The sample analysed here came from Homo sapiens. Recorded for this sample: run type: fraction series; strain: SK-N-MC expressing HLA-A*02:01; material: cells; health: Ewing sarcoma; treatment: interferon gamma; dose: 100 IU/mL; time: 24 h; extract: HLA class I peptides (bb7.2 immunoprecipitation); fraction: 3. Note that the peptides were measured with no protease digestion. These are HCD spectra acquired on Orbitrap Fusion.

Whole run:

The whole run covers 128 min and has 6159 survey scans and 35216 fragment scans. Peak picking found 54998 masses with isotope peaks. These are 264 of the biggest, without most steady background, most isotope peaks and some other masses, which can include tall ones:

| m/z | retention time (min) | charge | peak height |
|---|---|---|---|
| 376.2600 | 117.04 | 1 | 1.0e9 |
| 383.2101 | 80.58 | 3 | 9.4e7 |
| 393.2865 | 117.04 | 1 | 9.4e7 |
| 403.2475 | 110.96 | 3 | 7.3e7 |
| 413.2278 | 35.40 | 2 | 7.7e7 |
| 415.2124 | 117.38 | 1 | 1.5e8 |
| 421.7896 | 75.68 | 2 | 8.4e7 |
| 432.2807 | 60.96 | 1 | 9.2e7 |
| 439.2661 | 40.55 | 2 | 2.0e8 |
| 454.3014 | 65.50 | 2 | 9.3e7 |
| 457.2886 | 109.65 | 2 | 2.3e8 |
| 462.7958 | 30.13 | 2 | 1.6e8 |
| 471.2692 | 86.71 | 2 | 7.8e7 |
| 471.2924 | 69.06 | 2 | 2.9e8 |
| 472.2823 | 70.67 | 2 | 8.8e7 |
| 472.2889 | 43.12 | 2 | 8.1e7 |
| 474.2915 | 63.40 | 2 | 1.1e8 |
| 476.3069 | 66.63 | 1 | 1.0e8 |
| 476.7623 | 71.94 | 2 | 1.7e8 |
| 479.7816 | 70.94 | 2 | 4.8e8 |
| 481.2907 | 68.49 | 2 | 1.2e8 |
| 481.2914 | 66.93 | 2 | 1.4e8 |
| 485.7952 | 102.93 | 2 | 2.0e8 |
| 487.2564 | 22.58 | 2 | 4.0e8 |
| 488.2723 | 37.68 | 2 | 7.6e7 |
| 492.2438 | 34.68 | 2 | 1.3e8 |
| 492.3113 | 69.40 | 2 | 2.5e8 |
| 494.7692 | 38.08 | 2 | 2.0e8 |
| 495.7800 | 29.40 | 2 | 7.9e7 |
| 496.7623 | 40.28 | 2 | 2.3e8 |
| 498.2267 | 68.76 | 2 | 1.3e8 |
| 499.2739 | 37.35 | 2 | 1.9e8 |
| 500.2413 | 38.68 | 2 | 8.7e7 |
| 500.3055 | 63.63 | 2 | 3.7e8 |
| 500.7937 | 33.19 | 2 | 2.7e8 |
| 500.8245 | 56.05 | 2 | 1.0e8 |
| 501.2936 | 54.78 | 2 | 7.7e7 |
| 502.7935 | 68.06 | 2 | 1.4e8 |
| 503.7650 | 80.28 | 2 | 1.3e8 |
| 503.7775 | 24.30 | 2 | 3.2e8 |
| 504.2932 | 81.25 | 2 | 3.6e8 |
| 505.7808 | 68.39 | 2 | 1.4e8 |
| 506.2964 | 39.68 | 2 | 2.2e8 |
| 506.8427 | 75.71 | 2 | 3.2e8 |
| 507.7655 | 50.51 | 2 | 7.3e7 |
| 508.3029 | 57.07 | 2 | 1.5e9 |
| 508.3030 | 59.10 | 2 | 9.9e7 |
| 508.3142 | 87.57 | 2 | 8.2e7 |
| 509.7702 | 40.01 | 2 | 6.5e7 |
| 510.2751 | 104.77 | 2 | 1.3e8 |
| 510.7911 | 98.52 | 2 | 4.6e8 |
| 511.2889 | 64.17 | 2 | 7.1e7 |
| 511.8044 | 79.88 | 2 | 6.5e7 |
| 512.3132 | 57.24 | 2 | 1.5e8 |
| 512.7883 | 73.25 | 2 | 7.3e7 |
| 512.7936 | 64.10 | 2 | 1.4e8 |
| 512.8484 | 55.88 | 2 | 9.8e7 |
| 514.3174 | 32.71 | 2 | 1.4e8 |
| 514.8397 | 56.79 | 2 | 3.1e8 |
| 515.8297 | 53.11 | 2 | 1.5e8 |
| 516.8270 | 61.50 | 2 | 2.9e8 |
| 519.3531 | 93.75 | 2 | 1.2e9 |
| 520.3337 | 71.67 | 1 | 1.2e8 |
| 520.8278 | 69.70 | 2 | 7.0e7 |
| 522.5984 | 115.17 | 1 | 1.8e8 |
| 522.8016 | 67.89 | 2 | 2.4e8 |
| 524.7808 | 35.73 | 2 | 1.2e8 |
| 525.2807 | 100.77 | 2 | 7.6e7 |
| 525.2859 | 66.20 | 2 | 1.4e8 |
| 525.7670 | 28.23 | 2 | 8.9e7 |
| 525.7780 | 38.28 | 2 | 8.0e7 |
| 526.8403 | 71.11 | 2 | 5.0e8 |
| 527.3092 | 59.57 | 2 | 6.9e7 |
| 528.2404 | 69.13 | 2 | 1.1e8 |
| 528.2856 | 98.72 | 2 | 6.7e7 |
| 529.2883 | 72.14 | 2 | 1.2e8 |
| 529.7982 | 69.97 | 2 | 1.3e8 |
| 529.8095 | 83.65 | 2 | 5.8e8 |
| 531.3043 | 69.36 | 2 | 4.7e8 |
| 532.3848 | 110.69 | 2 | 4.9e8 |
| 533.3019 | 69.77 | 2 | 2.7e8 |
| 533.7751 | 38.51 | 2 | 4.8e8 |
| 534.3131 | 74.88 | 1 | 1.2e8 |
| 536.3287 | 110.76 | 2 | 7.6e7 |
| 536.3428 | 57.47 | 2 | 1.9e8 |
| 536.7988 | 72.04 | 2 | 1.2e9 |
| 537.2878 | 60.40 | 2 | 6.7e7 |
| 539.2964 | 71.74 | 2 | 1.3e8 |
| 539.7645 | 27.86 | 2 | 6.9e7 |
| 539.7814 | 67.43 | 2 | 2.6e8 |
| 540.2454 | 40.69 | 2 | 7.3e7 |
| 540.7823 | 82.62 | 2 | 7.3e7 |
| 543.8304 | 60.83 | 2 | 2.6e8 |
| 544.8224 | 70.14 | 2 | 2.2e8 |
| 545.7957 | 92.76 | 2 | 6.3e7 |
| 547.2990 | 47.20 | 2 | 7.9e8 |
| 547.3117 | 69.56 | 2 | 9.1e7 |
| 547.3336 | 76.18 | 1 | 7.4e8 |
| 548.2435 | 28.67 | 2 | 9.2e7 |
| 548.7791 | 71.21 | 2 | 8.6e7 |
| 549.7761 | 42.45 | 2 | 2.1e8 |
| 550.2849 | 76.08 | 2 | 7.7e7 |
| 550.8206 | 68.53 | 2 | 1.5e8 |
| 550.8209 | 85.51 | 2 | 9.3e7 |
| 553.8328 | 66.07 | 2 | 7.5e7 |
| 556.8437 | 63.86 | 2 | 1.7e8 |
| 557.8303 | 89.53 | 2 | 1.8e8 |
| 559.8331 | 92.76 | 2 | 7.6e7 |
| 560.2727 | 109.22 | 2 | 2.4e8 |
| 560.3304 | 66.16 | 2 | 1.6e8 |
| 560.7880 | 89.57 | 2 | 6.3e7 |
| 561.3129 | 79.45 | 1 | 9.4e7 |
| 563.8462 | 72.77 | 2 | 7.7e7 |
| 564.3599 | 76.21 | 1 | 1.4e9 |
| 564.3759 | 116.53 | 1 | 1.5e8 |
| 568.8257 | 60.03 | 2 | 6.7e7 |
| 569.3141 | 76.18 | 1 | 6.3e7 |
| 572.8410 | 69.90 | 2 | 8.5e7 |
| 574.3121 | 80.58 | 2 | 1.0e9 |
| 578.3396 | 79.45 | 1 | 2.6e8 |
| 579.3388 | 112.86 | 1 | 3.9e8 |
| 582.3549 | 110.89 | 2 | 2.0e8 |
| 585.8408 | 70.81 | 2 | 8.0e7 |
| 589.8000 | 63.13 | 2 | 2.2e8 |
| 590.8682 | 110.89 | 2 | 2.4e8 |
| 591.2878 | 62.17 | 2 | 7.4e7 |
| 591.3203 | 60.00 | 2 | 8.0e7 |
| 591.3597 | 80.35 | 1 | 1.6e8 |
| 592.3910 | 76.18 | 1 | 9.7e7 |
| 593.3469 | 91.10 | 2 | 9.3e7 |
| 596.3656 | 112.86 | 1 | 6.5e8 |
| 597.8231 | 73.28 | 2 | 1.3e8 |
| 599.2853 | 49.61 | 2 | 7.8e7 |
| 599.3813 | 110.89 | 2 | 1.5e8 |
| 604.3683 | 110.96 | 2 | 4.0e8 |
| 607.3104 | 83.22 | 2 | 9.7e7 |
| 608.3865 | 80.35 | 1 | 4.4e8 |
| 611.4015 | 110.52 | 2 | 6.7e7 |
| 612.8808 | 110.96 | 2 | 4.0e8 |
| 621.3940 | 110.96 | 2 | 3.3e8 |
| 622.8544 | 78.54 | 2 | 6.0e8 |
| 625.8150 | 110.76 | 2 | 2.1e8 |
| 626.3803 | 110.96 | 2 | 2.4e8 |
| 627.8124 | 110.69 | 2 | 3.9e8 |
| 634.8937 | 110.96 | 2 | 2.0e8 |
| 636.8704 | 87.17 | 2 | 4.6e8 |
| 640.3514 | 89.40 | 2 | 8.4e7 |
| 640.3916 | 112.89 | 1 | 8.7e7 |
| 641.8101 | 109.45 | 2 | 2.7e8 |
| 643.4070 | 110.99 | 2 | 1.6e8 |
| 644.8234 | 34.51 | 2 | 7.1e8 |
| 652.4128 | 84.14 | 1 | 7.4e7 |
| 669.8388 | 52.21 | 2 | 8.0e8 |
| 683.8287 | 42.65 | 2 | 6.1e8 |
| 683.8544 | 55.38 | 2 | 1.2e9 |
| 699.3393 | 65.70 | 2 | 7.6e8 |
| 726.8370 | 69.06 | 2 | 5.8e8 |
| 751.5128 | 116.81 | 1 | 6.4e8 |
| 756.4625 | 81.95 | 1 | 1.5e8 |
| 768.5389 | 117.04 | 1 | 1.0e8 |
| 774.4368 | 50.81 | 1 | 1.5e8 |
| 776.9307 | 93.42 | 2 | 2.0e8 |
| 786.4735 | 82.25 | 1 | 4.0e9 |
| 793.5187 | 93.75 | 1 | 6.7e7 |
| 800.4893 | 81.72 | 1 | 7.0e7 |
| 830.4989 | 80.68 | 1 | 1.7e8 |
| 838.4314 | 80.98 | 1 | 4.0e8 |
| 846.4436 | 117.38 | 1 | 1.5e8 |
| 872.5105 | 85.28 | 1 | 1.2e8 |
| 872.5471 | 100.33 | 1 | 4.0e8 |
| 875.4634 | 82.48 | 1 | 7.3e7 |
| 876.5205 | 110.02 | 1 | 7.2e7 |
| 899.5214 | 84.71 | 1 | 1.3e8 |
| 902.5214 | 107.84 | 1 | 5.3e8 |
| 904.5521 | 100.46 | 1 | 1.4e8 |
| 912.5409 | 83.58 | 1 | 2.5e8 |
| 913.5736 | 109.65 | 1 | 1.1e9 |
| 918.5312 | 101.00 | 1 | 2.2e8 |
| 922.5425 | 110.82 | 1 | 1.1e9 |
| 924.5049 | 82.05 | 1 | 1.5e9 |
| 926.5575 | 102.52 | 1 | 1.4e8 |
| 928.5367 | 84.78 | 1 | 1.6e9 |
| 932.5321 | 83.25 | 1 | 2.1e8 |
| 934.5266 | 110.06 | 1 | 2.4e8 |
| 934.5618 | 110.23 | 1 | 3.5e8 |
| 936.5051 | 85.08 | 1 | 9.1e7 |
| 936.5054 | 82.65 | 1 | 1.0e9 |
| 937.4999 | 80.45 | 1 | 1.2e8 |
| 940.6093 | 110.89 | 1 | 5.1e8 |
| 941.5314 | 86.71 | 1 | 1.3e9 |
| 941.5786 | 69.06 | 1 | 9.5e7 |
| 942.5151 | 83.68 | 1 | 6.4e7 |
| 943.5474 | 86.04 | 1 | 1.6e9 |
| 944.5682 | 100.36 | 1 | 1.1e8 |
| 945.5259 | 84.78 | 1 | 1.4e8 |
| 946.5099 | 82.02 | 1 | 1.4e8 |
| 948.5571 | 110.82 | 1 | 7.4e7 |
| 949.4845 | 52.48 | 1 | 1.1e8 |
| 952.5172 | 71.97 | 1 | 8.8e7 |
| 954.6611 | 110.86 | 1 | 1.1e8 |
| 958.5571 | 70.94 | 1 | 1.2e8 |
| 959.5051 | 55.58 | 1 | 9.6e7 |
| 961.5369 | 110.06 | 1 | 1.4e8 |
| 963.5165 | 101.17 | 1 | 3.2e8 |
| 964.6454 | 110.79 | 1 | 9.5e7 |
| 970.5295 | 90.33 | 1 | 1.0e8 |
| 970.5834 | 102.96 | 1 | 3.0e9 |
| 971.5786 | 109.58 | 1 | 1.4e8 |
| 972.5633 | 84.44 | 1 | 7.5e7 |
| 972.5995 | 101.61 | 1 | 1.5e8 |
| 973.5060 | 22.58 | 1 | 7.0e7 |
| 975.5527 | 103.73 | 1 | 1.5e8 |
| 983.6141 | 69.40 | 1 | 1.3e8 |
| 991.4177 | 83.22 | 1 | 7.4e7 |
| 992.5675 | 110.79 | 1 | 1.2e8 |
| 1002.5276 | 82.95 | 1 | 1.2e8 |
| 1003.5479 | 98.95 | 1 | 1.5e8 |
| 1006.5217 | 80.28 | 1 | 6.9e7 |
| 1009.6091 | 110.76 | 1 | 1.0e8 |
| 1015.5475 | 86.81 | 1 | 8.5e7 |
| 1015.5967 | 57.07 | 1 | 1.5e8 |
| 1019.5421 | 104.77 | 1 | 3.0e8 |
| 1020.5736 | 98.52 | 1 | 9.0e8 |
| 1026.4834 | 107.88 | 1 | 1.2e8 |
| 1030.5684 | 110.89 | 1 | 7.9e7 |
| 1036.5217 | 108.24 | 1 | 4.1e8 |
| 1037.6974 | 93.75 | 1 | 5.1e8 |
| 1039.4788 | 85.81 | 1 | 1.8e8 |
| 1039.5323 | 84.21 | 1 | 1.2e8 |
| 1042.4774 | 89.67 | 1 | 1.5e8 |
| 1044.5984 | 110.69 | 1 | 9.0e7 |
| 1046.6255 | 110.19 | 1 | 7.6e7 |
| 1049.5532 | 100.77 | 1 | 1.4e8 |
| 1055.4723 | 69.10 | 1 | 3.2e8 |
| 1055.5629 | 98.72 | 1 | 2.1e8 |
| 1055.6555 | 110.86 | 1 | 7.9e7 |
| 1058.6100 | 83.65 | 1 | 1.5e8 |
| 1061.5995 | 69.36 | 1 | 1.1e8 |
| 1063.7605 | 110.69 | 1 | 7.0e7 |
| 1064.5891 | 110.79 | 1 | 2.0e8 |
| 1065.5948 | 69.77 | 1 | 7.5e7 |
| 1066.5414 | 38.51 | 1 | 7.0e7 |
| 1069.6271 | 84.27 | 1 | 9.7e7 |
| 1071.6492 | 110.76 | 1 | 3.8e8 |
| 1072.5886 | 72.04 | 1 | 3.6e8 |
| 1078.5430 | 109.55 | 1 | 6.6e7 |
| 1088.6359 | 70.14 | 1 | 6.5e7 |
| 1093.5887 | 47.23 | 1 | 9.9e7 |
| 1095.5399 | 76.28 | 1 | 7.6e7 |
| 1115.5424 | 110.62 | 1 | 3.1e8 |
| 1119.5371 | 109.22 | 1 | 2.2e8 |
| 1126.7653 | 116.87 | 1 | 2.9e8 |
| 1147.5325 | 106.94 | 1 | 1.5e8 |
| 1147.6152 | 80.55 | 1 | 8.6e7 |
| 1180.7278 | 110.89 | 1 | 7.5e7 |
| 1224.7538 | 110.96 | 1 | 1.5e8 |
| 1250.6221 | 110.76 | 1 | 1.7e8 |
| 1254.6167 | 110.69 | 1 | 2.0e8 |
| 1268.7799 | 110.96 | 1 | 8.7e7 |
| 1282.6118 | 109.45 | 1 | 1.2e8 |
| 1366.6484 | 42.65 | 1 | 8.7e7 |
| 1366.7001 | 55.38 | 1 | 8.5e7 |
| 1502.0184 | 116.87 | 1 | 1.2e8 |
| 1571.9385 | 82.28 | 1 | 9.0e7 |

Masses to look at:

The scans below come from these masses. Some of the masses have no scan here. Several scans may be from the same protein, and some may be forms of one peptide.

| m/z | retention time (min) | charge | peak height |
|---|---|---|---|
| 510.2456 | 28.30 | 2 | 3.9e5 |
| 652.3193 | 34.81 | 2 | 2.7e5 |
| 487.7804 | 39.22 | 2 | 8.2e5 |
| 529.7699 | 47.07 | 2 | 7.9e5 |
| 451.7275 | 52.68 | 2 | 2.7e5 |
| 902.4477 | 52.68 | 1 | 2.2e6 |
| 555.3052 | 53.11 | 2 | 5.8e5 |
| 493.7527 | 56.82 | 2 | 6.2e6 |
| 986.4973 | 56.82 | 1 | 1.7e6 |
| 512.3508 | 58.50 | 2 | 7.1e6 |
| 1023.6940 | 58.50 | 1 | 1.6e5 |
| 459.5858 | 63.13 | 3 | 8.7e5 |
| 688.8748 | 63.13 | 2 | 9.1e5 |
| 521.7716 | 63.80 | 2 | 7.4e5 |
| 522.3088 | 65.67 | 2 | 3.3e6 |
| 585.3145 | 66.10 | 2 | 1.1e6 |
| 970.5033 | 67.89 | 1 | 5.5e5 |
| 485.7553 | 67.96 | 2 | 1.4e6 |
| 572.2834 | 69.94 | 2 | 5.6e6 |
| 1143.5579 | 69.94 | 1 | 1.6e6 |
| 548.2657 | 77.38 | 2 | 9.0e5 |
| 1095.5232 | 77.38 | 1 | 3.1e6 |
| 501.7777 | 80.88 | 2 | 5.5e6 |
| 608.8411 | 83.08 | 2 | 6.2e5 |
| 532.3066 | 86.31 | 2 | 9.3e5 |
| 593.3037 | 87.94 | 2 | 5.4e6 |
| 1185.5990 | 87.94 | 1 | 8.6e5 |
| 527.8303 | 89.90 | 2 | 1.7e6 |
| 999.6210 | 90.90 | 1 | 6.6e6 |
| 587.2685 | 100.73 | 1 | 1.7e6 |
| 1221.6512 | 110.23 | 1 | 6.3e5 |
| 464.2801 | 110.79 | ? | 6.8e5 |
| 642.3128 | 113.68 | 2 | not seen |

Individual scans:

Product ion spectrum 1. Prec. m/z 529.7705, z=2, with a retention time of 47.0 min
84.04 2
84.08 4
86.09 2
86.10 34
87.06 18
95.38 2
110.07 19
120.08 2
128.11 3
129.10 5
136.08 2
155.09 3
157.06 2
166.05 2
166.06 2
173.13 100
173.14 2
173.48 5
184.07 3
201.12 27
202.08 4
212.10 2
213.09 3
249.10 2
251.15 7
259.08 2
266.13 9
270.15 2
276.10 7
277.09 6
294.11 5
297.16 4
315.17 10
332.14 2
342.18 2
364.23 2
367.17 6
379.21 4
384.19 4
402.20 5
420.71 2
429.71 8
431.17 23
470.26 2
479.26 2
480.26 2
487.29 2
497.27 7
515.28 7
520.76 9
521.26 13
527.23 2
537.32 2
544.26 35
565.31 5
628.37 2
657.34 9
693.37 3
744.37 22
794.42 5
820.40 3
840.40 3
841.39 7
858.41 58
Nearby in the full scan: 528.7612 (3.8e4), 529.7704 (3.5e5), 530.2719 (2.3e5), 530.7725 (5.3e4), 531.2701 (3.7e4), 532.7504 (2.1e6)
Peak annotations: imm Q-NH3 (84.04), imm L/I (86.10), imm N (87.06), imm H (110.07), y1 (166.05), a2 (173.13), int NS-H2O (184.07), b2 (201.12), int NS (202.08), int IH (251.15), int HQ (266.13), y2-H2O (276.10), y2-NH3 (277.09), y2 (294.11), b3-H2O (297.16), b3 (315.17), int IIH (364.23), y3-CH4SO (367.17), int IHQ (379.21), b4-H2O (384.19), b4 (402.20), y7-H2O 2+ (420.71), y7 2+ (429.71), y3 (431.17), y4-CH4SO (480.26), a5 (487.29), b5-H2O (497.27), b5 (515.28), p-H2O 2+ (520.76), p-NH3 2+ (521.26), y4-NH3 (527.23), y4 (544.26), b6 (628.37), y5 (657.34), y6 (744.37), y7-CH4SO (794.42), y7-H2O (840.40), y7-NH3 (841.39), y7 (858.41)
Candidates:
* SLNSIIHQM[Oxidation] - very high
Source protein: Fas-binding factor 1 (FBF1, Q8TES7)

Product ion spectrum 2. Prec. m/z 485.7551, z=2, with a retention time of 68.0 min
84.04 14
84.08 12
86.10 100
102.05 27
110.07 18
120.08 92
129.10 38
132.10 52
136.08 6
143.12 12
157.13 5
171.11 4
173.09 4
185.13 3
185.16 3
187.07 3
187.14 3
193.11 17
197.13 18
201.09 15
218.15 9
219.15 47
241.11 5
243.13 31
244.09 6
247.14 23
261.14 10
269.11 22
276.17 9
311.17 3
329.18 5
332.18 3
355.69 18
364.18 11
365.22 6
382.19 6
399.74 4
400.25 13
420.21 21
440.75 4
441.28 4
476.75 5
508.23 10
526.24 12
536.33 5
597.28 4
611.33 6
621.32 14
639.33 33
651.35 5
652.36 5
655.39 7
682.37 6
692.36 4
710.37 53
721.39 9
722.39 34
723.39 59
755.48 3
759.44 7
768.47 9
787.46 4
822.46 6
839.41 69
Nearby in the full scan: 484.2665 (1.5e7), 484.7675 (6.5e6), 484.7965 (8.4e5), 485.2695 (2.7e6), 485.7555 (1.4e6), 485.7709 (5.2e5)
Peak annotations: imm E-H2O (84.04), imm L/I (86.10), imm E (102.05), imm H (110.07), y1 (132.10), int IG-CO (143.12), int LA-CO (157.13), int IG (171.11), int AE-CO (173.09), int LA (185.13), int AE (201.09), a2 (241.11), y2-H2O (243.13), y2 (261.14), b2 (269.11), int GSLA (329.18), y3 (332.18), b7 2+ (355.69), b3-H2O (364.18), b3 (382.19), b8 2+ (420.21), p-H2O 2+ (476.75), b5-H2O (508.23), b5 (526.24), a6 (611.33), b6-H2O (621.32), b6 (639.33), a7 (682.37), b7-H2O (692.36), b7 (710.37), b8 (839.41)
Candidates:
* HMIGSLAEI - very high
Source protein: Importin-7 (IPO7, O95373)

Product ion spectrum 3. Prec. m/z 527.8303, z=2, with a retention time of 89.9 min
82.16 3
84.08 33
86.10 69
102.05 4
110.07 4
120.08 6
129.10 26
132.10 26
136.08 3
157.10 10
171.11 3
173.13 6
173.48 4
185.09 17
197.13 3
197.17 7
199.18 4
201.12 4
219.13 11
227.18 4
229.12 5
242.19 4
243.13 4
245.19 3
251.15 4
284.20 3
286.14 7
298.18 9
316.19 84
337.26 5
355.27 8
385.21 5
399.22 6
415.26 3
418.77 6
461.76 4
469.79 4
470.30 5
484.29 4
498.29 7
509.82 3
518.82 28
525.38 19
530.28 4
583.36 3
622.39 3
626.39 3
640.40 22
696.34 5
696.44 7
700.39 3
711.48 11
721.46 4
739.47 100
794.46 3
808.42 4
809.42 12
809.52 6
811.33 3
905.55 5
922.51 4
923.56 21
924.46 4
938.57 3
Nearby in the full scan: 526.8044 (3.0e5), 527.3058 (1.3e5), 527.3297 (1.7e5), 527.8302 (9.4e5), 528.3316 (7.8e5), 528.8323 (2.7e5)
Peak annotations: imm K-NH3 (84.08), imm L/I (86.10), y1 (132.10), int PS-CO (157.10), int LG (171.11), int PS (185.09), int VP (197.13), int LL-CO (199.18), y2-H2O (201.12), y2 (219.13), int LL (227.18), int LD (229.12), b2 (242.19), int LLG (284.20), int GLD (286.14), y3-H2O (298.18), y3 (316.19), b3-H2O (337.26), b3 (355.27), int GLDV (385.21), int LGLD (399.22), y4 (415.26), b8 2+ (418.77), p-H2O 2+ (518.82), b5 (525.38), y5 (530.28), b6-H2O (622.39), b6 (640.40), y7 (700.39), a7 (711.48), b7-H2O (721.46), b7 (739.47), b9-H2O (905.55), b9 (923.56)
Candidates:
* KLLGLDVPSL - very high
Source protein: Transcription factor IIIB 50 kDa subunit (BRF2, Q9HAW0)
Apparently also in the isolation window: RVLDVILEV (2+), giving b4 (484.29), b5 (583.36), b6 (696.44), b7 (809.52), b8 (938.57)

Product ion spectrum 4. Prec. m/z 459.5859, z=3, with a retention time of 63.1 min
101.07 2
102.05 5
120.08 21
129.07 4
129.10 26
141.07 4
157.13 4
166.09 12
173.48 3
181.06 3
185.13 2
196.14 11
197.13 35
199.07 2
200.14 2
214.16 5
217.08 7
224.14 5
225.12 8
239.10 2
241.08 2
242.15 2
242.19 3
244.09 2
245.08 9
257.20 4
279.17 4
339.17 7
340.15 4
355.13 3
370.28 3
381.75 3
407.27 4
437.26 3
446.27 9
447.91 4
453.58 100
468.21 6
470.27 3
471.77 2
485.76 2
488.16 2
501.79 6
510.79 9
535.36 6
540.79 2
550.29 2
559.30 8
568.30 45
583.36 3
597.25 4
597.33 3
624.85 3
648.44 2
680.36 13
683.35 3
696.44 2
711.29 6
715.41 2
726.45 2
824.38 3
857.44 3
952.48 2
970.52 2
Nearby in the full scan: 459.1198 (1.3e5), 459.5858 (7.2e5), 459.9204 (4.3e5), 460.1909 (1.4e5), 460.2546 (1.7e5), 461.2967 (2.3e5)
Peak annotations: a1 (101.07), imm E (102.05), imm F (120.08), y1 (166.09), a2 (214.16), int DE-CO (217.08), b2-H2O (224.14), b2-NH3 (225.12), b2 (242.15), int LK (242.19), int EN (244.09), int DE (245.08), int KK (257.20), y2 (279.17), b3-H2O (339.17), b3-NH3 (340.15), int LKK (370.28), y6 2+ (381.75), y3 (407.27), y7-H2O 2+ (437.26), y7 2+ (446.27), p-H2O 3+ (453.58), b4-H2O (468.21), int DEEN (488.16), y8-H2O 2+ (501.79), y8 2+ (510.79), y4 (535.36), b9-H2O 2+ (540.79), y9-H2O 2+ (559.30), y9 2+ (568.30), b5-H2O (597.25), b10-H2O 2+ (597.33), y10 2+ (624.85), y5 (648.44), b6-H2O (711.29), b7-H2O (824.38), b8-H2O (952.48)
Candidates:
* QLDEENLKKIF - very high
Source protein: Serine/threonine-protein kinase SIK3 (SIK3, Q9Y2K2)

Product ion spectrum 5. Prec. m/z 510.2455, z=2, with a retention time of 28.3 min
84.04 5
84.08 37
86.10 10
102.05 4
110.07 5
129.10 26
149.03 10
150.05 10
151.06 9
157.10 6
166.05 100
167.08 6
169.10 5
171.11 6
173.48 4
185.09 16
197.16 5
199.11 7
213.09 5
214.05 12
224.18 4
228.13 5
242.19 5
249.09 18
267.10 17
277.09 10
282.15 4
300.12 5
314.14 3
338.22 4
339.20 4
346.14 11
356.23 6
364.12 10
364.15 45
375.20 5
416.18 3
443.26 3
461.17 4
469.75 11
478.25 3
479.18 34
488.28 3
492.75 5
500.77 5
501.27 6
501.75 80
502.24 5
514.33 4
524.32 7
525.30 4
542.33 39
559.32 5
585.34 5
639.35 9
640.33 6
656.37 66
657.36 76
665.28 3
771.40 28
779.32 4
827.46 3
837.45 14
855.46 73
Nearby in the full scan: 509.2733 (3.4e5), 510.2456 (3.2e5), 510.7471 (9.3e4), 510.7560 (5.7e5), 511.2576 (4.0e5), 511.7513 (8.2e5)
Peak annotations: imm E-H2O (84.04), imm L/I (86.10), imm E (102.05), b2-CH4SO (185.09), b2 (249.09), b3-CH4SO (300.12), b3 (364.12), y3 (375.20), b4 (461.17), p-CH4SO 2+ (478.25), y4 (488.28), y5 (559.32), y6-NH3 (639.35), y6 (656.37), y7 (771.40)
Candidates:
* TM[Oxidation]DPALREA - very high
Source protein: Importin-7 (IPO7, O95373)
Apparently also in the isolation window: KLNSVDPTM[Oxidation] (2+), giving y1 (166.05), b2 (242.19), y2 (267.10), b3 (356.23), y3 (364.15), b4 (443.26), y4 (479.18), b5 (542.33), b6 (657.36), y6 (665.28), y7 (779.32), b8 (855.46)

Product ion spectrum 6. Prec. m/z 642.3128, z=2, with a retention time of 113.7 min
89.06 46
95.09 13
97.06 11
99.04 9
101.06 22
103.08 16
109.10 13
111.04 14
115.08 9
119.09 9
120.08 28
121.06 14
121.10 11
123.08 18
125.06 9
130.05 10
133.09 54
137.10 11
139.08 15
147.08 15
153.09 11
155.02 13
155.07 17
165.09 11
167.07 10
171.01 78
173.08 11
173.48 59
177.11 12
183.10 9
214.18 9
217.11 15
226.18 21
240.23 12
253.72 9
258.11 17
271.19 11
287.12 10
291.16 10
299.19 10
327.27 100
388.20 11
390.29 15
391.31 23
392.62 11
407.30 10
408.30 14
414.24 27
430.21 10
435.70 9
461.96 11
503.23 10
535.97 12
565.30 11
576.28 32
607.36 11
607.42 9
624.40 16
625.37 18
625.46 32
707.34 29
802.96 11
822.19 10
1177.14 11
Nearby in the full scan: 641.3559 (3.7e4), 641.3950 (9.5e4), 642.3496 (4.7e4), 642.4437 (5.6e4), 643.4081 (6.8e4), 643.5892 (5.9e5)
Peak annotations: nothing assigned
Candidates: no confident match

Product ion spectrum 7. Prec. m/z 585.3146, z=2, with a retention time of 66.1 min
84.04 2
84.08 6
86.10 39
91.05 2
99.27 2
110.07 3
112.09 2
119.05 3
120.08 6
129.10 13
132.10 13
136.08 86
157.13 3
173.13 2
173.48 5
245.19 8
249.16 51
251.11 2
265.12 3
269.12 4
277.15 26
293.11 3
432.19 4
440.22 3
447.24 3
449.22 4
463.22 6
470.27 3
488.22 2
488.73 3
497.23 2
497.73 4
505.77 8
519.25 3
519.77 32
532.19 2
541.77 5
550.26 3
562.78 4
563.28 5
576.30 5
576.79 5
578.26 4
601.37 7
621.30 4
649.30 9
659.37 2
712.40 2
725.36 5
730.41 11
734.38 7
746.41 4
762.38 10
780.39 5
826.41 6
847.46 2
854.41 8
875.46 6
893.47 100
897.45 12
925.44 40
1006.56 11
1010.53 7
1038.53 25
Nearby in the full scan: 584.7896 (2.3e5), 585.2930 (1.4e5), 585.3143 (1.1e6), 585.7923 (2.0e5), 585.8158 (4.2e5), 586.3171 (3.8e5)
Peak annotations: imm E-H2O (84.04), imm L/I (86.10), imm R-NH3 (112.09), y1 (132.10), imm Y (136.08), y2 (245.19), a2 (249.16), int YE-CO (265.12), b2 (277.15), int YE (293.11), b3 (440.22), y7 2+ (447.24), b7 2+ (463.22), int REAI (470.27), b8 2+ (519.77), p-H2O 2+ (576.30), int YERE (578.26), y5 (601.37), y6-H2O (712.40), b5 (725.36), y6 (730.41), a6 (826.41), b6 (854.41), y7-H2O (875.46), y7 (893.47), a7 (897.45), b7 (925.44), y8 (1006.56), a8 (1010.53), b8 (1038.53)
Candidates:
* YLYEREAIL - very high
Source protein: Nitric oxide synthase-interacting protein (NOSIP, Q9Y314)

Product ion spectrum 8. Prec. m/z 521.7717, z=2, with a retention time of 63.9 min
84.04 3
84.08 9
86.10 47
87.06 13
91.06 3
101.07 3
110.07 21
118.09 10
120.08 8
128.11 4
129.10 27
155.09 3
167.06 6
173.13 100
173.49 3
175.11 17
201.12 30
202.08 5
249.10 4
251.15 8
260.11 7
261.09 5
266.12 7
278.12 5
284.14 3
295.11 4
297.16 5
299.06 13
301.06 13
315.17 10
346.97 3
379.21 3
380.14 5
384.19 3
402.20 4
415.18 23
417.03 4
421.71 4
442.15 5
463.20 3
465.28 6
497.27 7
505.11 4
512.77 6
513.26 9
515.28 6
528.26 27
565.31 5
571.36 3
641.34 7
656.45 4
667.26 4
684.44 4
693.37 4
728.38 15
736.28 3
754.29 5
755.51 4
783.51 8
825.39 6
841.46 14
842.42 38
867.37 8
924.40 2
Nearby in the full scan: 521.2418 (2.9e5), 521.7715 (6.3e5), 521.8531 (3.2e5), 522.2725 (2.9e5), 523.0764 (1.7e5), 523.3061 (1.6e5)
Relative to scan 1, the neutral mass is about 16.00 Da lighter. The peaks in common include scan 1's b2, b3, b4 and b5. Moved by the same mass: scan 1's y2 to 278.12, y3 to 415.18, y4 to 528.26, y5 to 641.34, y6 to 728.38.
Peak annotations: imm Q-NH3 (84.04), imm L/I (86.10), imm N (87.06), imm Q (101.07), imm H (110.07), a2 (173.13), b2 (201.12), int NS (202.08), int IH (251.15), y2-H2O (260.11), y2-NH3 (261.09), int HQ (266.12), y2 (278.12), b3-H2O (297.16), b3 (315.17), int IHQ (379.21), b4-H2O (384.19), b4 (402.20), y3 (415.18), y7 2+ (421.71), b5-H2O (497.27), p-H2O 2+ (512.77), p-NH3 2+ (513.26), b5 (515.28), y4 (528.26), y5 (641.34), y6 (728.38), y7-NH3 (825.39), y7 (842.42)
Candidates:
* SLNSIIHQM - very high
Source protein: Fas-binding factor 1 (FBF1, Q8TES7)

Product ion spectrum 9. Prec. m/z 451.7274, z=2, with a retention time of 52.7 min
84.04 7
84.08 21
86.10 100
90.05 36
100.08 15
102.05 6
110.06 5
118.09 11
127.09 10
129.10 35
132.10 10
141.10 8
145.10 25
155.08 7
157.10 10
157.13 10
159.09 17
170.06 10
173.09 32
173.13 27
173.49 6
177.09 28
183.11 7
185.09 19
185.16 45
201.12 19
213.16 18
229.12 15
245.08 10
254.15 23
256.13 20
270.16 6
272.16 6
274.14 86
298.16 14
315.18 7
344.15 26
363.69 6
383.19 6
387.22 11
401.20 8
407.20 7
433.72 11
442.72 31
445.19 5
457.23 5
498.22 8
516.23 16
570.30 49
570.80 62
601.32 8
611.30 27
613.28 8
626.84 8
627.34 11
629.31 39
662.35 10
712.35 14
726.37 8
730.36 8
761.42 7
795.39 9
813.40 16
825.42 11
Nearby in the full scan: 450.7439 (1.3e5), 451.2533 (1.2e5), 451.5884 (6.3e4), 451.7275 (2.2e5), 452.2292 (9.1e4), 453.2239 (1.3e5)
Peak annotations: imm E-H2O (84.04), imm L/I (86.10), y1 (90.05), imm E (102.05), a2 (145.10), b2-H2O (155.08), int PS-CO (157.10), b2 (173.09), int TV-CO (173.13), y2 (177.09), int TV-H2O (183.11), int PS (185.09), int TV (201.12), int VE (229.12), int ED (245.08), b3-H2O (254.15), y3-H2O (256.13), b3 (272.16), y3 (274.14), int VED (344.15), b4-H2O (383.19), y4 (387.22), b4 (401.20), p-H2O 2+ (442.72), int TVED (445.19), int VEDL (457.23), b5-H2O (498.22), b5 (516.23), a6 (601.32), b6-H2O (611.30), y6-H2O (613.28), b6 (629.31), y7-H2O (712.35), b7 (726.37), y7 (730.36), b8-H2O (795.39), b8 (813.40)
Candidates:
* ATVEDLPSA - very high
Source protein: PDZ domain-containing protein GIPC1 (GIPC1, O14908)

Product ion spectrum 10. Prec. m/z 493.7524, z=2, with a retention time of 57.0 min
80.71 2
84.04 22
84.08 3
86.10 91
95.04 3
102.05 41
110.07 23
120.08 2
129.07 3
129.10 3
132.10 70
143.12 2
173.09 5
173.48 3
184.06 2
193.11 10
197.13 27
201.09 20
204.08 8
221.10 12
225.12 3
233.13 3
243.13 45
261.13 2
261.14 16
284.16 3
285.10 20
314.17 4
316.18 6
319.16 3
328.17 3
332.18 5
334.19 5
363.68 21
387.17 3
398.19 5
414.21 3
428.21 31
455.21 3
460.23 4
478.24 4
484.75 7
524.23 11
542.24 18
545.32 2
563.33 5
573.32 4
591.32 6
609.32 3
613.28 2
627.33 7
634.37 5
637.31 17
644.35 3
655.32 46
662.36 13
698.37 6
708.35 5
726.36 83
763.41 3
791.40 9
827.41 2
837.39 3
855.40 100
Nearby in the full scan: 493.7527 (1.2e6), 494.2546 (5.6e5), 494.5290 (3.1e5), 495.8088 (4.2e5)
Compared with scan 2, the neutral mass is about 15.99 Da heavier. Recurring here: that scan's y1, y2 and y3. Shifted by that mass: scan 2's b2 to 285.10, b3 to 398.19, b5 to 542.24, b6 to 655.32, b7 to 726.36.
Peak annotations: imm E-H2O (84.04), imm L/I (86.10), imm E (102.05), imm H (110.07), y1 (132.10), int AE-CO (173.09), int AE (201.09), b2-CH4SO (221.10), int M[Oxidation]I-CO (233.13), y2-H2O (243.13), int M[Oxidation]I (261.13), y2 (261.14), b2 (285.10), y3-H2O (314.17), b6-H2O 2+ (319.16), b6 2+ (328.17), y3 (332.18), b3-CH4SO (334.19), b7 2+ (363.68), b3 (398.19), b8 2+ (428.21), b4 (455.21), b5-CH4SO (478.24), p-H2O 2+ (484.75), b5-H2O (524.23), b5 (542.24), b6-CH4SO (591.32), a6 (627.33), b6-H2O (637.31), b6 (655.32), b7-CH4SO (662.36), a7 (698.37), b7-H2O (708.35), b7 (726.36), b8-CH4SO (791.40), a8 (827.41), b8-H2O (837.39), b8 (855.40)
Candidates:
* HM[Oxidation]IGSLAEI - very high
Source protein: Importin-7 (IPO7, O95373)

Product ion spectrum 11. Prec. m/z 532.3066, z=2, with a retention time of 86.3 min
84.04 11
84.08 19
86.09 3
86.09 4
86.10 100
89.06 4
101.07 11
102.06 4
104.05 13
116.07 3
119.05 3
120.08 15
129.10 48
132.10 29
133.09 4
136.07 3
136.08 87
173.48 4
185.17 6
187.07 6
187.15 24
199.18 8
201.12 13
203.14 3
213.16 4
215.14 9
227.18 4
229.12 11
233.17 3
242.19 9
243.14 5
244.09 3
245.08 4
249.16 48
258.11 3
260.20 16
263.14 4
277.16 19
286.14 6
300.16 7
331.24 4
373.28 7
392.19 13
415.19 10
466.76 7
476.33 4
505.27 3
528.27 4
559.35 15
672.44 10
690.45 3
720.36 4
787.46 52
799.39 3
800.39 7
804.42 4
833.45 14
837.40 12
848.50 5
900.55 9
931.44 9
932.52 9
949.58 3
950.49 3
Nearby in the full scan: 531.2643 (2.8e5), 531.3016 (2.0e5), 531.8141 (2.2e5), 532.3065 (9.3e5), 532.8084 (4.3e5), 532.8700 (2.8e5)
Peak annotations: imm L/I (86.10), y1 (132.10), imm Y (136.08), int LL-CO (199.18), int TV (201.12), y2-H2O (213.16), int LL (227.18), int ID (229.12), a2 (249.16), b2 (277.16), b3 (392.19), b4 (505.27), y5 (559.35), y6 (672.44), y7 (787.46), b7 (833.45), y8 (900.55), b8 (932.52)
Candidates:
* YIDLLNTVI - very high
Source protein: Netrin-G1 (NTNG1, Q9Y2I2)

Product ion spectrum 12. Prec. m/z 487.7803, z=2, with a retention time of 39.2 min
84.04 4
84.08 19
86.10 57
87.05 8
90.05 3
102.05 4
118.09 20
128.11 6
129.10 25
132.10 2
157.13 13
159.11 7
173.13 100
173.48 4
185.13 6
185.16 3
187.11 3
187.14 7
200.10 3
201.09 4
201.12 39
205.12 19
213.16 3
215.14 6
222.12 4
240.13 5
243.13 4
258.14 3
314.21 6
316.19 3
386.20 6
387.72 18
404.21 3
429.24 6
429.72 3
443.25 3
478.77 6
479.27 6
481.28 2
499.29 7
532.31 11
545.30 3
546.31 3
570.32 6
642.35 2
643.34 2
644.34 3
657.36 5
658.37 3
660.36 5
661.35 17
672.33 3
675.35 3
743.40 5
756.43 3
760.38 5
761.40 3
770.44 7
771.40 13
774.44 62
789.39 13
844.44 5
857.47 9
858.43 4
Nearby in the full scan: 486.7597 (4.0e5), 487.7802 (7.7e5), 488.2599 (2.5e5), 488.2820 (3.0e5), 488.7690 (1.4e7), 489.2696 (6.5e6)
Peak annotations: imm E-H2O (84.04), imm K-NH3 (84.08), imm L/I (86.10), imm E (102.05), y1 (118.09), a2 (173.13), y2-H2O (187.11), int QA (200.10), b2 (201.12), y2 (205.12), int LE-CO (215.14), int LE (243.13), y3-H2O (258.14), b3 (314.21), y4-H2O (386.20), y7 2+ (387.72), y4 (404.21), b8 2+ (429.24), b4 (443.25), p-H2O 2+ (478.77), p-NH3 2+ (479.27), int LEKQ (499.29), y5 (532.31), y6-H2O (643.34), y6 (661.35), y7-H2O (756.43), b7 (770.44), y7 (774.44), b8 (857.47)
Candidates:
* SILEKQASV - very high
Source protein: FYVE, RhoGEF and PH domain-containing protein 1 (FGD1, P98174)

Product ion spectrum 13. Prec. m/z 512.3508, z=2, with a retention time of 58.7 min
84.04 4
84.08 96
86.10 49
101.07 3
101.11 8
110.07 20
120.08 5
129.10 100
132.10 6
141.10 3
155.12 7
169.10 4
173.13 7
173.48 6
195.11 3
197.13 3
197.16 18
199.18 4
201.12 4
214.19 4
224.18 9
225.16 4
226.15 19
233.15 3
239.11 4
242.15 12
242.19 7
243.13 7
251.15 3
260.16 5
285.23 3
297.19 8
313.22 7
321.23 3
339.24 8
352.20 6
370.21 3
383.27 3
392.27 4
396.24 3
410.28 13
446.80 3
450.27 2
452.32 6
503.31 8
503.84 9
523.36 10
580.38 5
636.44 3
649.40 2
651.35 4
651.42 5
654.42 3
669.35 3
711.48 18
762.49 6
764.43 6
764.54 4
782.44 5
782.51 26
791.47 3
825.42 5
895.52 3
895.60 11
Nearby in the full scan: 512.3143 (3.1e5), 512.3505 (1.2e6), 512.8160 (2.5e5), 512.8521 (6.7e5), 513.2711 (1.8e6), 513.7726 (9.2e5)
Peak annotations: imm Q-NH3 (84.04), imm K-NH3 (84.08), imm L/I (86.10), imm Q (101.07), a1 (101.11), y1 (132.10), b4-NH3 2+ (197.13), a2 (214.19), b2-H2O (224.18), b2-NH3 (225.16), y2-H2O (242.15), b2 (242.19), y2-NH3 (243.13), y2 (260.16), a3 (285.23), int APK (297.19), b3 (313.22), int PKI (339.24), b4-H2O (392.27), b4 (410.28), b8 2+ (446.80), int PKIL (452.32), p-NH3 2+ (503.84), int PKILQ (580.38), y6 (711.48), b7 (764.54), y7 (782.51), y8 (895.60)
Candidates:
* KIAPKILQL - very high
Source protein: Ras-GEF domain-containing family member 1B (RASGEF1B, Q0VAM2)
Apparently also in the isolation window: KLLGELHTL (2+), giving y2 (233.15), y3 (370.21), b6 (654.42), y6 (669.35), y7 (782.44), b7 (791.47)

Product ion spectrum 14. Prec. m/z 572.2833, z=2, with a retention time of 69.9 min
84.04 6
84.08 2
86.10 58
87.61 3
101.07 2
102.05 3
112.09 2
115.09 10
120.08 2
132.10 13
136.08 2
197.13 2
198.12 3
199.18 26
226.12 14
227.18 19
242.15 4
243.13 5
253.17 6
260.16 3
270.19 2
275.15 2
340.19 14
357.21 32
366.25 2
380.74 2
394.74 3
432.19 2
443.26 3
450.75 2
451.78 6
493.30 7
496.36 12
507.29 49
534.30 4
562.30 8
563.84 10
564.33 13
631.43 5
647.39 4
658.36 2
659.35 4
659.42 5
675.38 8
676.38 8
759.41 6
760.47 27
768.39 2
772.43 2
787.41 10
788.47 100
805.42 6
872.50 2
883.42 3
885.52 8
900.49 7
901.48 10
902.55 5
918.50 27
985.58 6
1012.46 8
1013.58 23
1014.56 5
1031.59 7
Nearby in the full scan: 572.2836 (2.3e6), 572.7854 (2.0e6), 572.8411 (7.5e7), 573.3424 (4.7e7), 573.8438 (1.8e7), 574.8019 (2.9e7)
Peak annotations: imm E-H2O (84.04), imm K-NH3 (84.08), imm L/I (86.10), imm E (102.05), imm F (120.08), y1 (132.10), imm Y (136.08), y2-H2O (243.13), b6 (768.39), b7 (883.42), b8 (1012.46)
Candidates:
* KLYTDFDEI - high
Source protein: Dynamin-1-like protein (DNM1L, O00429)
Apparently also in the isolation window: ILIRYEPQL (2+), giving b2 (227.18), y2 (260.16), y3 (357.21), b4 (496.36), b5 (659.42), b6 (788.47), y6 (805.42), b7 (885.52), y7 (918.50), b8 (1013.58), y8 (1031.59)

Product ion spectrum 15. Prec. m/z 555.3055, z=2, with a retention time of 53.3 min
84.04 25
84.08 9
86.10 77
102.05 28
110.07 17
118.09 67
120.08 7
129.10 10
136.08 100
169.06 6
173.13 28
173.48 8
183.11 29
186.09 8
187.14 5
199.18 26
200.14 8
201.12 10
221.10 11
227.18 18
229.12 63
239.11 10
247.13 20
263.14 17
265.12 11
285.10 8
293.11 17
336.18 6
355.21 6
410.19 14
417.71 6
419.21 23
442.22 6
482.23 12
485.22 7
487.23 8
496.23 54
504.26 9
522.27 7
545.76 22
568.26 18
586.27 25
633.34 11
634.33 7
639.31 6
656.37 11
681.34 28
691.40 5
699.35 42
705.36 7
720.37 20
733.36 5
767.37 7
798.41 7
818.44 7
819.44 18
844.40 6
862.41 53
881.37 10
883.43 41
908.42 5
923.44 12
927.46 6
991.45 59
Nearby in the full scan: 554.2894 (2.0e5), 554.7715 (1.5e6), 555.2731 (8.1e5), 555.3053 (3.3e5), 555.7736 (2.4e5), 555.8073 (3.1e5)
Peak annotations: imm L/I (86.10), y1-CH4SO (102.05), imm Y (136.08), a2 (199.18), b2 (227.18), y3-CH4SO (355.21), y3 (419.21), y7 2+ (442.22), y5 (633.34), y6-CH4SO (656.37), b6 (691.40), y6 (720.37), y7-CH4SO (819.44), y7 (883.43)
Candidates:
* LLYSTIPRM[Oxidation] - very high
Source protein: Catenin delta-1 (CTNND1, O60716)
Apparently also in the isolation window: SLM[Oxidation]HTIYEV (2+), giving y1 (118.09), b2 (201.12), y2 (247.13), y3 (410.19), b4 (485.22), b5 (586.27), b6 (699.35), b7 (862.41), y7 (908.42), b8 (991.45)

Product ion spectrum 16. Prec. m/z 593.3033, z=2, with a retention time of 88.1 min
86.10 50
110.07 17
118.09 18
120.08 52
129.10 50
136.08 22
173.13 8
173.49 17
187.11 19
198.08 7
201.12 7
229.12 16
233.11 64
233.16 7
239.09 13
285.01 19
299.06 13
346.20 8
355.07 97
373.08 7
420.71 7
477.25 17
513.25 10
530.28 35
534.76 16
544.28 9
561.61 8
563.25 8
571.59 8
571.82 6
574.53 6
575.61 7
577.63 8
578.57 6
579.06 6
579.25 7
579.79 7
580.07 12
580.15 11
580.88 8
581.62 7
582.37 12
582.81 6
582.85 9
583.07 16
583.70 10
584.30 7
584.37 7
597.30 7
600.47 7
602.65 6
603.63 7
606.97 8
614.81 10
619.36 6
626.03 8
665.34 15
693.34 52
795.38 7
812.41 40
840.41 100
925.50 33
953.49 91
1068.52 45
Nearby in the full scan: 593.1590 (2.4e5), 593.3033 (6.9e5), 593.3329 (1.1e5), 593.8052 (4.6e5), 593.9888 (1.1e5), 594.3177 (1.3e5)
Peak annotations: imm L/I (86.10), y1 (118.09), imm F (120.08), imm Y (136.08), int ID-CO (201.12), int ID (229.12), y2 (233.11), y3 (346.20), b6 2+ (420.71), b7 2+ (477.25), b4-NH3 (513.25), b4 (530.28), b8 2+ (534.76), p-H2O 2+ (584.30), a5 (665.34), b5 (693.34), a6 (812.41), b6 (840.41), a7 (925.50), b7 (953.49), b8 (1068.52)
Candidates:
* RMIEYFIDV - very high
Source protein: Ras-GEF domain-containing family member 1B (RASGEF1B, Q0VAM2)

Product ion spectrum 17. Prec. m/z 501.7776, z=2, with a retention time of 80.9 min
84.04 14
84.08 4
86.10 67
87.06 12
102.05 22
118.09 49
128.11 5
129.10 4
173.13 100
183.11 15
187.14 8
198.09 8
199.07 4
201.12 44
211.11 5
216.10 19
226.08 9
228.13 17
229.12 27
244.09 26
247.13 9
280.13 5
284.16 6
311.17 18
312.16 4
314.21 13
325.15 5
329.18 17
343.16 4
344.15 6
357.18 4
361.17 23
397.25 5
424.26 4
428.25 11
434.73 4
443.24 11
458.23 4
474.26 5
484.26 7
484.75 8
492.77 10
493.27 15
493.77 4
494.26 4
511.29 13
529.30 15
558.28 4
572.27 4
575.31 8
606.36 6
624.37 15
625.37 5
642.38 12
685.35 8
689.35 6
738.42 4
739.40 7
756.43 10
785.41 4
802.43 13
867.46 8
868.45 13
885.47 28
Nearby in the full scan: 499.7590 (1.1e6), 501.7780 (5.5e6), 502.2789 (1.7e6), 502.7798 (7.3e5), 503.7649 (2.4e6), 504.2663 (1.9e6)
Peak annotations: imm E-H2O (84.04), imm L/I (86.10), imm N (87.06), imm E (102.05), y1 (118.09), a2 (173.13), b2-H2O (183.11), int NT-H2O (198.09), b2 (201.12), int NT (216.10), int NE-H2O (226.08), int LN (228.13), y2-H2O (229.12), int NE (244.09), y2 (247.13), int LNT-H2O (311.17), b3 (314.21), int LNT (329.18), y3-H2O (343.16), y3-NH3 (344.15), int INE (357.18), y3 (361.17), b4 (428.25), int TINE (458.23), y4 (474.26), p-H2O 2+ (492.77), b5-H2O (511.29), b5 (529.30), y5-NH3 (558.28), y5 (575.31), b6-H2O (624.37), b6 (642.38), y6 (689.35), b7-H2O (738.42), b7-NH3 (739.40), b7 (756.43), y7-NH3 (785.41), y7 (802.43), b8-H2O (867.46), b8-NH3 (868.45), b8 (885.47)
Candidates:
* SILNTINEV - very high
Source protein: Catenin delta-1 (CTNND1, O60716)

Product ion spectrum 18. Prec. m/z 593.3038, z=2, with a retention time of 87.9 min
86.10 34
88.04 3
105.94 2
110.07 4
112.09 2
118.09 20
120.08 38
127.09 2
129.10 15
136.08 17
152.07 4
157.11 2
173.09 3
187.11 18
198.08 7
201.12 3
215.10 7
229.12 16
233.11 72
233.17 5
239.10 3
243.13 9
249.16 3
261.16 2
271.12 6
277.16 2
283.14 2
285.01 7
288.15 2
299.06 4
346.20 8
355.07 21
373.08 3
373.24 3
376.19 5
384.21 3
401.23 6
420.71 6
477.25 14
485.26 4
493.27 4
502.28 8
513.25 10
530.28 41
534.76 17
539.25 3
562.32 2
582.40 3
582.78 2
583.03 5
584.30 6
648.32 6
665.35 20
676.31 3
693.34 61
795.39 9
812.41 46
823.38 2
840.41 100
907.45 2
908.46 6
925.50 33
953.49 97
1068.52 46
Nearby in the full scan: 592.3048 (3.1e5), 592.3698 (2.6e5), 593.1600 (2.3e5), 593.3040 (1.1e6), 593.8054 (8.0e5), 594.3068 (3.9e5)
The same precursor as scan 16 and at about the same time. Shared peaks include scan 16's b6 2+, b7, b7 2+, b8, b8 2+, y1, y2 and y3.
Peak annotations: imm L/I (86.10), imm D (88.04), imm R-NH3 (112.09), y1 (118.09), imm F (120.08), imm Y (136.08), int ID-CO (201.12), y2-H2O (215.10), int ID (229.12), y2 (233.11), int FI-CO (233.17), int FI (261.16), b2-NH3 (271.12), b2 (288.15), y3 (346.20), a3 (373.24), int FID (376.19), b3-NH3 (384.21), b3 (401.23), b6 2+ (420.71), b7 2+ (477.25), y4 (493.27), a4 (502.28), b4-NH3 (513.25), b4 (530.28), b8 2+ (534.76), int YFID (539.25), p-H2O 2+ (584.30), a5 (665.35), b5-NH3 (676.31), b5 (693.34), a6 (812.41), b6-NH3 (823.38), b6 (840.41), a7 (925.50), b7 (953.49), b8 (1068.52)
Candidates:
* RMIEYFIDV - very high
Source protein: Ras-GEF domain-containing family member 1B (RASGEF1B, Q0VAM2)

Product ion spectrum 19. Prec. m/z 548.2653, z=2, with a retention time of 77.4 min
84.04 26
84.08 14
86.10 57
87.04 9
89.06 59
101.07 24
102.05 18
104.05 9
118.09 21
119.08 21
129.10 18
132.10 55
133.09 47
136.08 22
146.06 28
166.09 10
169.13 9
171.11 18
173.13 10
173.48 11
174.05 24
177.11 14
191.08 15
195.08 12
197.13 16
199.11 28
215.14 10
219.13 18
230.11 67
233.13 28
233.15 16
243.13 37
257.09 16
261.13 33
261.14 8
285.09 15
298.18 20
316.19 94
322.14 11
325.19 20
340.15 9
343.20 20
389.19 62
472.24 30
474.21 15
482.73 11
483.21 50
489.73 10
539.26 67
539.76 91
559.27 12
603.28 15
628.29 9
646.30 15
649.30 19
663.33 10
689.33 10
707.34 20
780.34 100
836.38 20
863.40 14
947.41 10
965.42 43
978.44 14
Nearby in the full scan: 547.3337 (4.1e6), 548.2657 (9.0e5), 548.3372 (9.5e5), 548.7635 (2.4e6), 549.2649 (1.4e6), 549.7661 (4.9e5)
Peak annotations: imm Q-NH3 (84.04), imm L/I (86.10), imm Q (101.07), imm M (104.05), y1 (118.09), imm Y (136.08), int PT-CO (171.11), b2-CH4SO (197.13), int PT (199.11), y2 (219.13), a2 (233.13), b2 (261.13), y3-H2O (298.18), y3 (316.19), b3-CH4SO (325.19), b3 (389.19), p-H2O 2+ (539.26), p-H2O 2+ isotope (539.76), b5 (649.30), y6-H2O (689.33), y6 (707.34), b6 (780.34), b8 (978.44)
Candidates:
* M[Oxidation]LQPYMPTV - very high
Source protein: Methionine--tRNA ligase, cytoplasmic (MARS1, P56192)

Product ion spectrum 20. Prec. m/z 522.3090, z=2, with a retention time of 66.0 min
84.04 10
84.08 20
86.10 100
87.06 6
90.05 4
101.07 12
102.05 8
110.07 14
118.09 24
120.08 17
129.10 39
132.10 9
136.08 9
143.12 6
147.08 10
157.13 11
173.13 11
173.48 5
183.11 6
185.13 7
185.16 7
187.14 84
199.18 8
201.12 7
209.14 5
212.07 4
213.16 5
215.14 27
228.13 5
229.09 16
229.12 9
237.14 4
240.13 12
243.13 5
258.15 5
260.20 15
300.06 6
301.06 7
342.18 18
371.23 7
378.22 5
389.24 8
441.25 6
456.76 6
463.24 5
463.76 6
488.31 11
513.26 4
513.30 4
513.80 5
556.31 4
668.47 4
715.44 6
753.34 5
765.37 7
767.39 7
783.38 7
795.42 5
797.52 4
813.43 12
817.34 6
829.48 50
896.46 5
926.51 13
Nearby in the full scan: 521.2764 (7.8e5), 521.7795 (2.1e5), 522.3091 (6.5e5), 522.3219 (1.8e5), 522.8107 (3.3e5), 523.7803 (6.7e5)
Peak annotations: imm E-H2O (84.04), imm K-NH3 (84.08), imm L/I (86.10), imm N (87.06), imm E (102.05), y1 (132.10), int LV-CO (185.16), a2 (187.14), int VE-CO (201.12), int LV (213.16), b2 (215.14), int LN (228.13), int NN (229.09), int VE (229.12), int EK-H2O (240.13), int EK (258.15), y2 (260.20), int LNN (342.18), y3-H2O (371.23), y3 (389.24), int NNLV (441.25), b8 2+ (456.76), y4 (488.31), p-H2O 2+ (513.30), p-H2O 2+ isotope (513.80), b5 (556.31), y6 (715.44), b7-NH3 (767.39), y7 (829.48)
Candidates:
* TLNNLVEKL - very high
Source protein: E3 ubiquitin-protein ligase TRIM35 (TRIM35, Q9UPQ4)

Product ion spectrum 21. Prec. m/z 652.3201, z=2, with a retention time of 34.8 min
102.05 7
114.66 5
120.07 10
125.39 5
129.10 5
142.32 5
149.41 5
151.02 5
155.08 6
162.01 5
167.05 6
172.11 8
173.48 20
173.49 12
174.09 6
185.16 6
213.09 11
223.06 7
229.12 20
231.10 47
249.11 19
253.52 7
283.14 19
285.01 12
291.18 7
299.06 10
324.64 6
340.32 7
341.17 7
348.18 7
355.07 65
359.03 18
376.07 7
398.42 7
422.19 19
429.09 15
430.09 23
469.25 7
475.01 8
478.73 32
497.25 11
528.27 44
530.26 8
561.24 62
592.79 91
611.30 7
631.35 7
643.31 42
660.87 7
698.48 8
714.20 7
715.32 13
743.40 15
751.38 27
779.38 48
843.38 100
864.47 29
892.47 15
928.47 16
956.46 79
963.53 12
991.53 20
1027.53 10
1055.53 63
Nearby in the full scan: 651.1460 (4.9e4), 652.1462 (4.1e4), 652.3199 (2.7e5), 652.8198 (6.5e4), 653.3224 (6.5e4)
Peak annotations: y1-H2O (102.05), y1 (120.07), int PG (155.08), int VE (229.12), y2-H2O (231.10), y2 (249.11), int PGQ (283.14), y3 (348.18), b7 2+ (422.19), b8 2+ (478.73), b4-CH4SO (497.25), b9 2+ (528.27), b4 (561.24), b10 2+ (592.79), p-H2O 2+ (643.31), b6 (715.32), y7 (743.40), b7-CH4SO (779.38), b7 (843.38), b8-CH4SO (892.47), a8 (928.47), b8 (956.46), b9-CH4SO (991.53), a9 (1027.53), b9 (1055.53)
Candidates:
* RM[Oxidation]QEPGQIVET - very high
Source protein: Catenin delta-1 (CTNND1, O60716)

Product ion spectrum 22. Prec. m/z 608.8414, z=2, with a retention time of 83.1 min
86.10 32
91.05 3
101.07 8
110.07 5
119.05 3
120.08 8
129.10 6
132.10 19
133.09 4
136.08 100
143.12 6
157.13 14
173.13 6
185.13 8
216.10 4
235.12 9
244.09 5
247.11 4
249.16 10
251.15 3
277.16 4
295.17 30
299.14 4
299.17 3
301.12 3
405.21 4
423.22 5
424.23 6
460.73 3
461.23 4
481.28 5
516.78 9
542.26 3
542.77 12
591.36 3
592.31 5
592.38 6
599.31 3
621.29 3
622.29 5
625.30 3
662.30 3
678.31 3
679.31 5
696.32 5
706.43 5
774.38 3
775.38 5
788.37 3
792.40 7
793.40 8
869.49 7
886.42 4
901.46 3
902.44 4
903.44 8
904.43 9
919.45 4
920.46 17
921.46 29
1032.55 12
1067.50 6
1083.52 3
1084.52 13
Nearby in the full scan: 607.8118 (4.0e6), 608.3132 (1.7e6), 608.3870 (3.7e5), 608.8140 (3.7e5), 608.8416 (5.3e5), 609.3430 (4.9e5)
Peak annotations: imm L/I (86.10), imm H (110.07), y1 (132.10), imm Y (136.08), a2 (157.13), b2 (185.13), int PH (235.12), int HL (251.15), y8 2+ (516.78), y5 (592.38), b5 (625.30), y6 (706.43), y7 (869.49), y8 (1032.55)
Candidates:
* ALYYNPHLLL - very high
Source protein: Importin-7 (IPO7, O95373)
Apparently also in the isolation window: YLTNEGIQYL (2+), giving b2 (277.16), y2 (295.17), y3 (423.22), b5 (621.29), b6 (678.31), b8 (919.45)

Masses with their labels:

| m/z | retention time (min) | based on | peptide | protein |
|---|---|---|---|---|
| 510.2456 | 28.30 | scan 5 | TM[Oxidation]DPALREA | IPO7 |
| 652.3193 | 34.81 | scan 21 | RM[Oxidation]QEPGQIVET | CTNND1 |
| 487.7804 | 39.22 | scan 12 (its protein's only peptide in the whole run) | SILEKQASV | FGD1 (rests on one peptide) |
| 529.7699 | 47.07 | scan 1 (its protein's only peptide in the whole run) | SLNSIIHQM[Oxidation] | FBF1 (rests on one peptide) |
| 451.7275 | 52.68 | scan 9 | ATVEDLPSA | GIPC1 |
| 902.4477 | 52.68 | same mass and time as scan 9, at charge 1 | ATVEDLPSA | GIPC1 |
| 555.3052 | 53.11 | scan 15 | LLYSTIPRM[Oxidation] | CTNND1 |
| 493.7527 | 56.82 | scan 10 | HM[Oxidation]IGSLAEI | IPO7 |
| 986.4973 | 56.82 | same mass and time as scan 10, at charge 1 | HM[Oxidation]IGSLAEI | IPO7 |
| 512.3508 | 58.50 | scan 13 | KIAPKILQL | RASGEF1B |
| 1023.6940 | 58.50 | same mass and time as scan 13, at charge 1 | KIAPKILQL | RASGEF1B |
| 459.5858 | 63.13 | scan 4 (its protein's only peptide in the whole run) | QLDEENLKKIF | SIK3 (rests on one peptide) |
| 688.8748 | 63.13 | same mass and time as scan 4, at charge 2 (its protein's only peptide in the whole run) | QLDEENLKKIF | SIK3 (rests on one peptide) |
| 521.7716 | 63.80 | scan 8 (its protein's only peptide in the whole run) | SLNSIIHQM | FBF1 (rests on one peptide) |
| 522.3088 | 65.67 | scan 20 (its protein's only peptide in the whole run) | TLNNLVEKL | TRIM35 (rests on one peptide) |
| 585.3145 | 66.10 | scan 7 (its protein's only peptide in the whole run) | YLYEREAIL | NOSIP (rests on one peptide) |
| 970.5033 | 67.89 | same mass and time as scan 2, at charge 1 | HMIGSLAEI | IPO7 |
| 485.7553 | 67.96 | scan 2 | HMIGSLAEI | IPO7 |
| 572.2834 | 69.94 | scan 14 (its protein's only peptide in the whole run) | KLYTDFDEI | DNM1L (rests on one peptide) |
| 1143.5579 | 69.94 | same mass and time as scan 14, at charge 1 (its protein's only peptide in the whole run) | KLYTDFDEI | DNM1L (rests on one peptide) |
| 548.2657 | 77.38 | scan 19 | M[Oxidation]LQPYMPTV | MARS1 |
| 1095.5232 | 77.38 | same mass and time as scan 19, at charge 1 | M[Oxidation]LQPYMPTV | MARS1 |
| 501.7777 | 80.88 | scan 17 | SILNTINEV | CTNND1 |
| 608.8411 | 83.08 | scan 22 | ALYYNPHLLL | IPO7 |
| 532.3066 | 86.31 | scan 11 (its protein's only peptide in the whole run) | YIDLLNTVI | NTNG1 (rests on one peptide) |
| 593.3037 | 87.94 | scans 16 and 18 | RMIEYFIDV | RASGEF1B |
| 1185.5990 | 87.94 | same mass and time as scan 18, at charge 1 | RMIEYFIDV | RASGEF1B |
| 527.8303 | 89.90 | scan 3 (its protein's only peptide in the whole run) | KLLGLDVPSL | BRF2 (rests on one peptide) |
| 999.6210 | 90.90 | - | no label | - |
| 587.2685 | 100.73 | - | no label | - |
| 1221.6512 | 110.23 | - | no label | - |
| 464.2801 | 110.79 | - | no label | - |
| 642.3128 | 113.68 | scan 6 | no label | - |

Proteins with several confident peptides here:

- Scans 2, 5, 10 and 22: 3 peptides of Importin-7 (IPO7, O95373). These scans cover residues 13-21, 434-442 and 789-798 of its 1038 residues.
- Scans 13, 16 and 18: 2 peptides of Ras-GEF domain-containing family member 1B (RASGEF1B, Q0VAM2). These scans cover residues 105-113 and 284-292 of its 473 residues.
- Scans 15, 17 and 21: 3 peptides of Catenin delta-1 (CTNND1, O60716). These scans cover residues 94-111 and 777-785 of its 968 residues.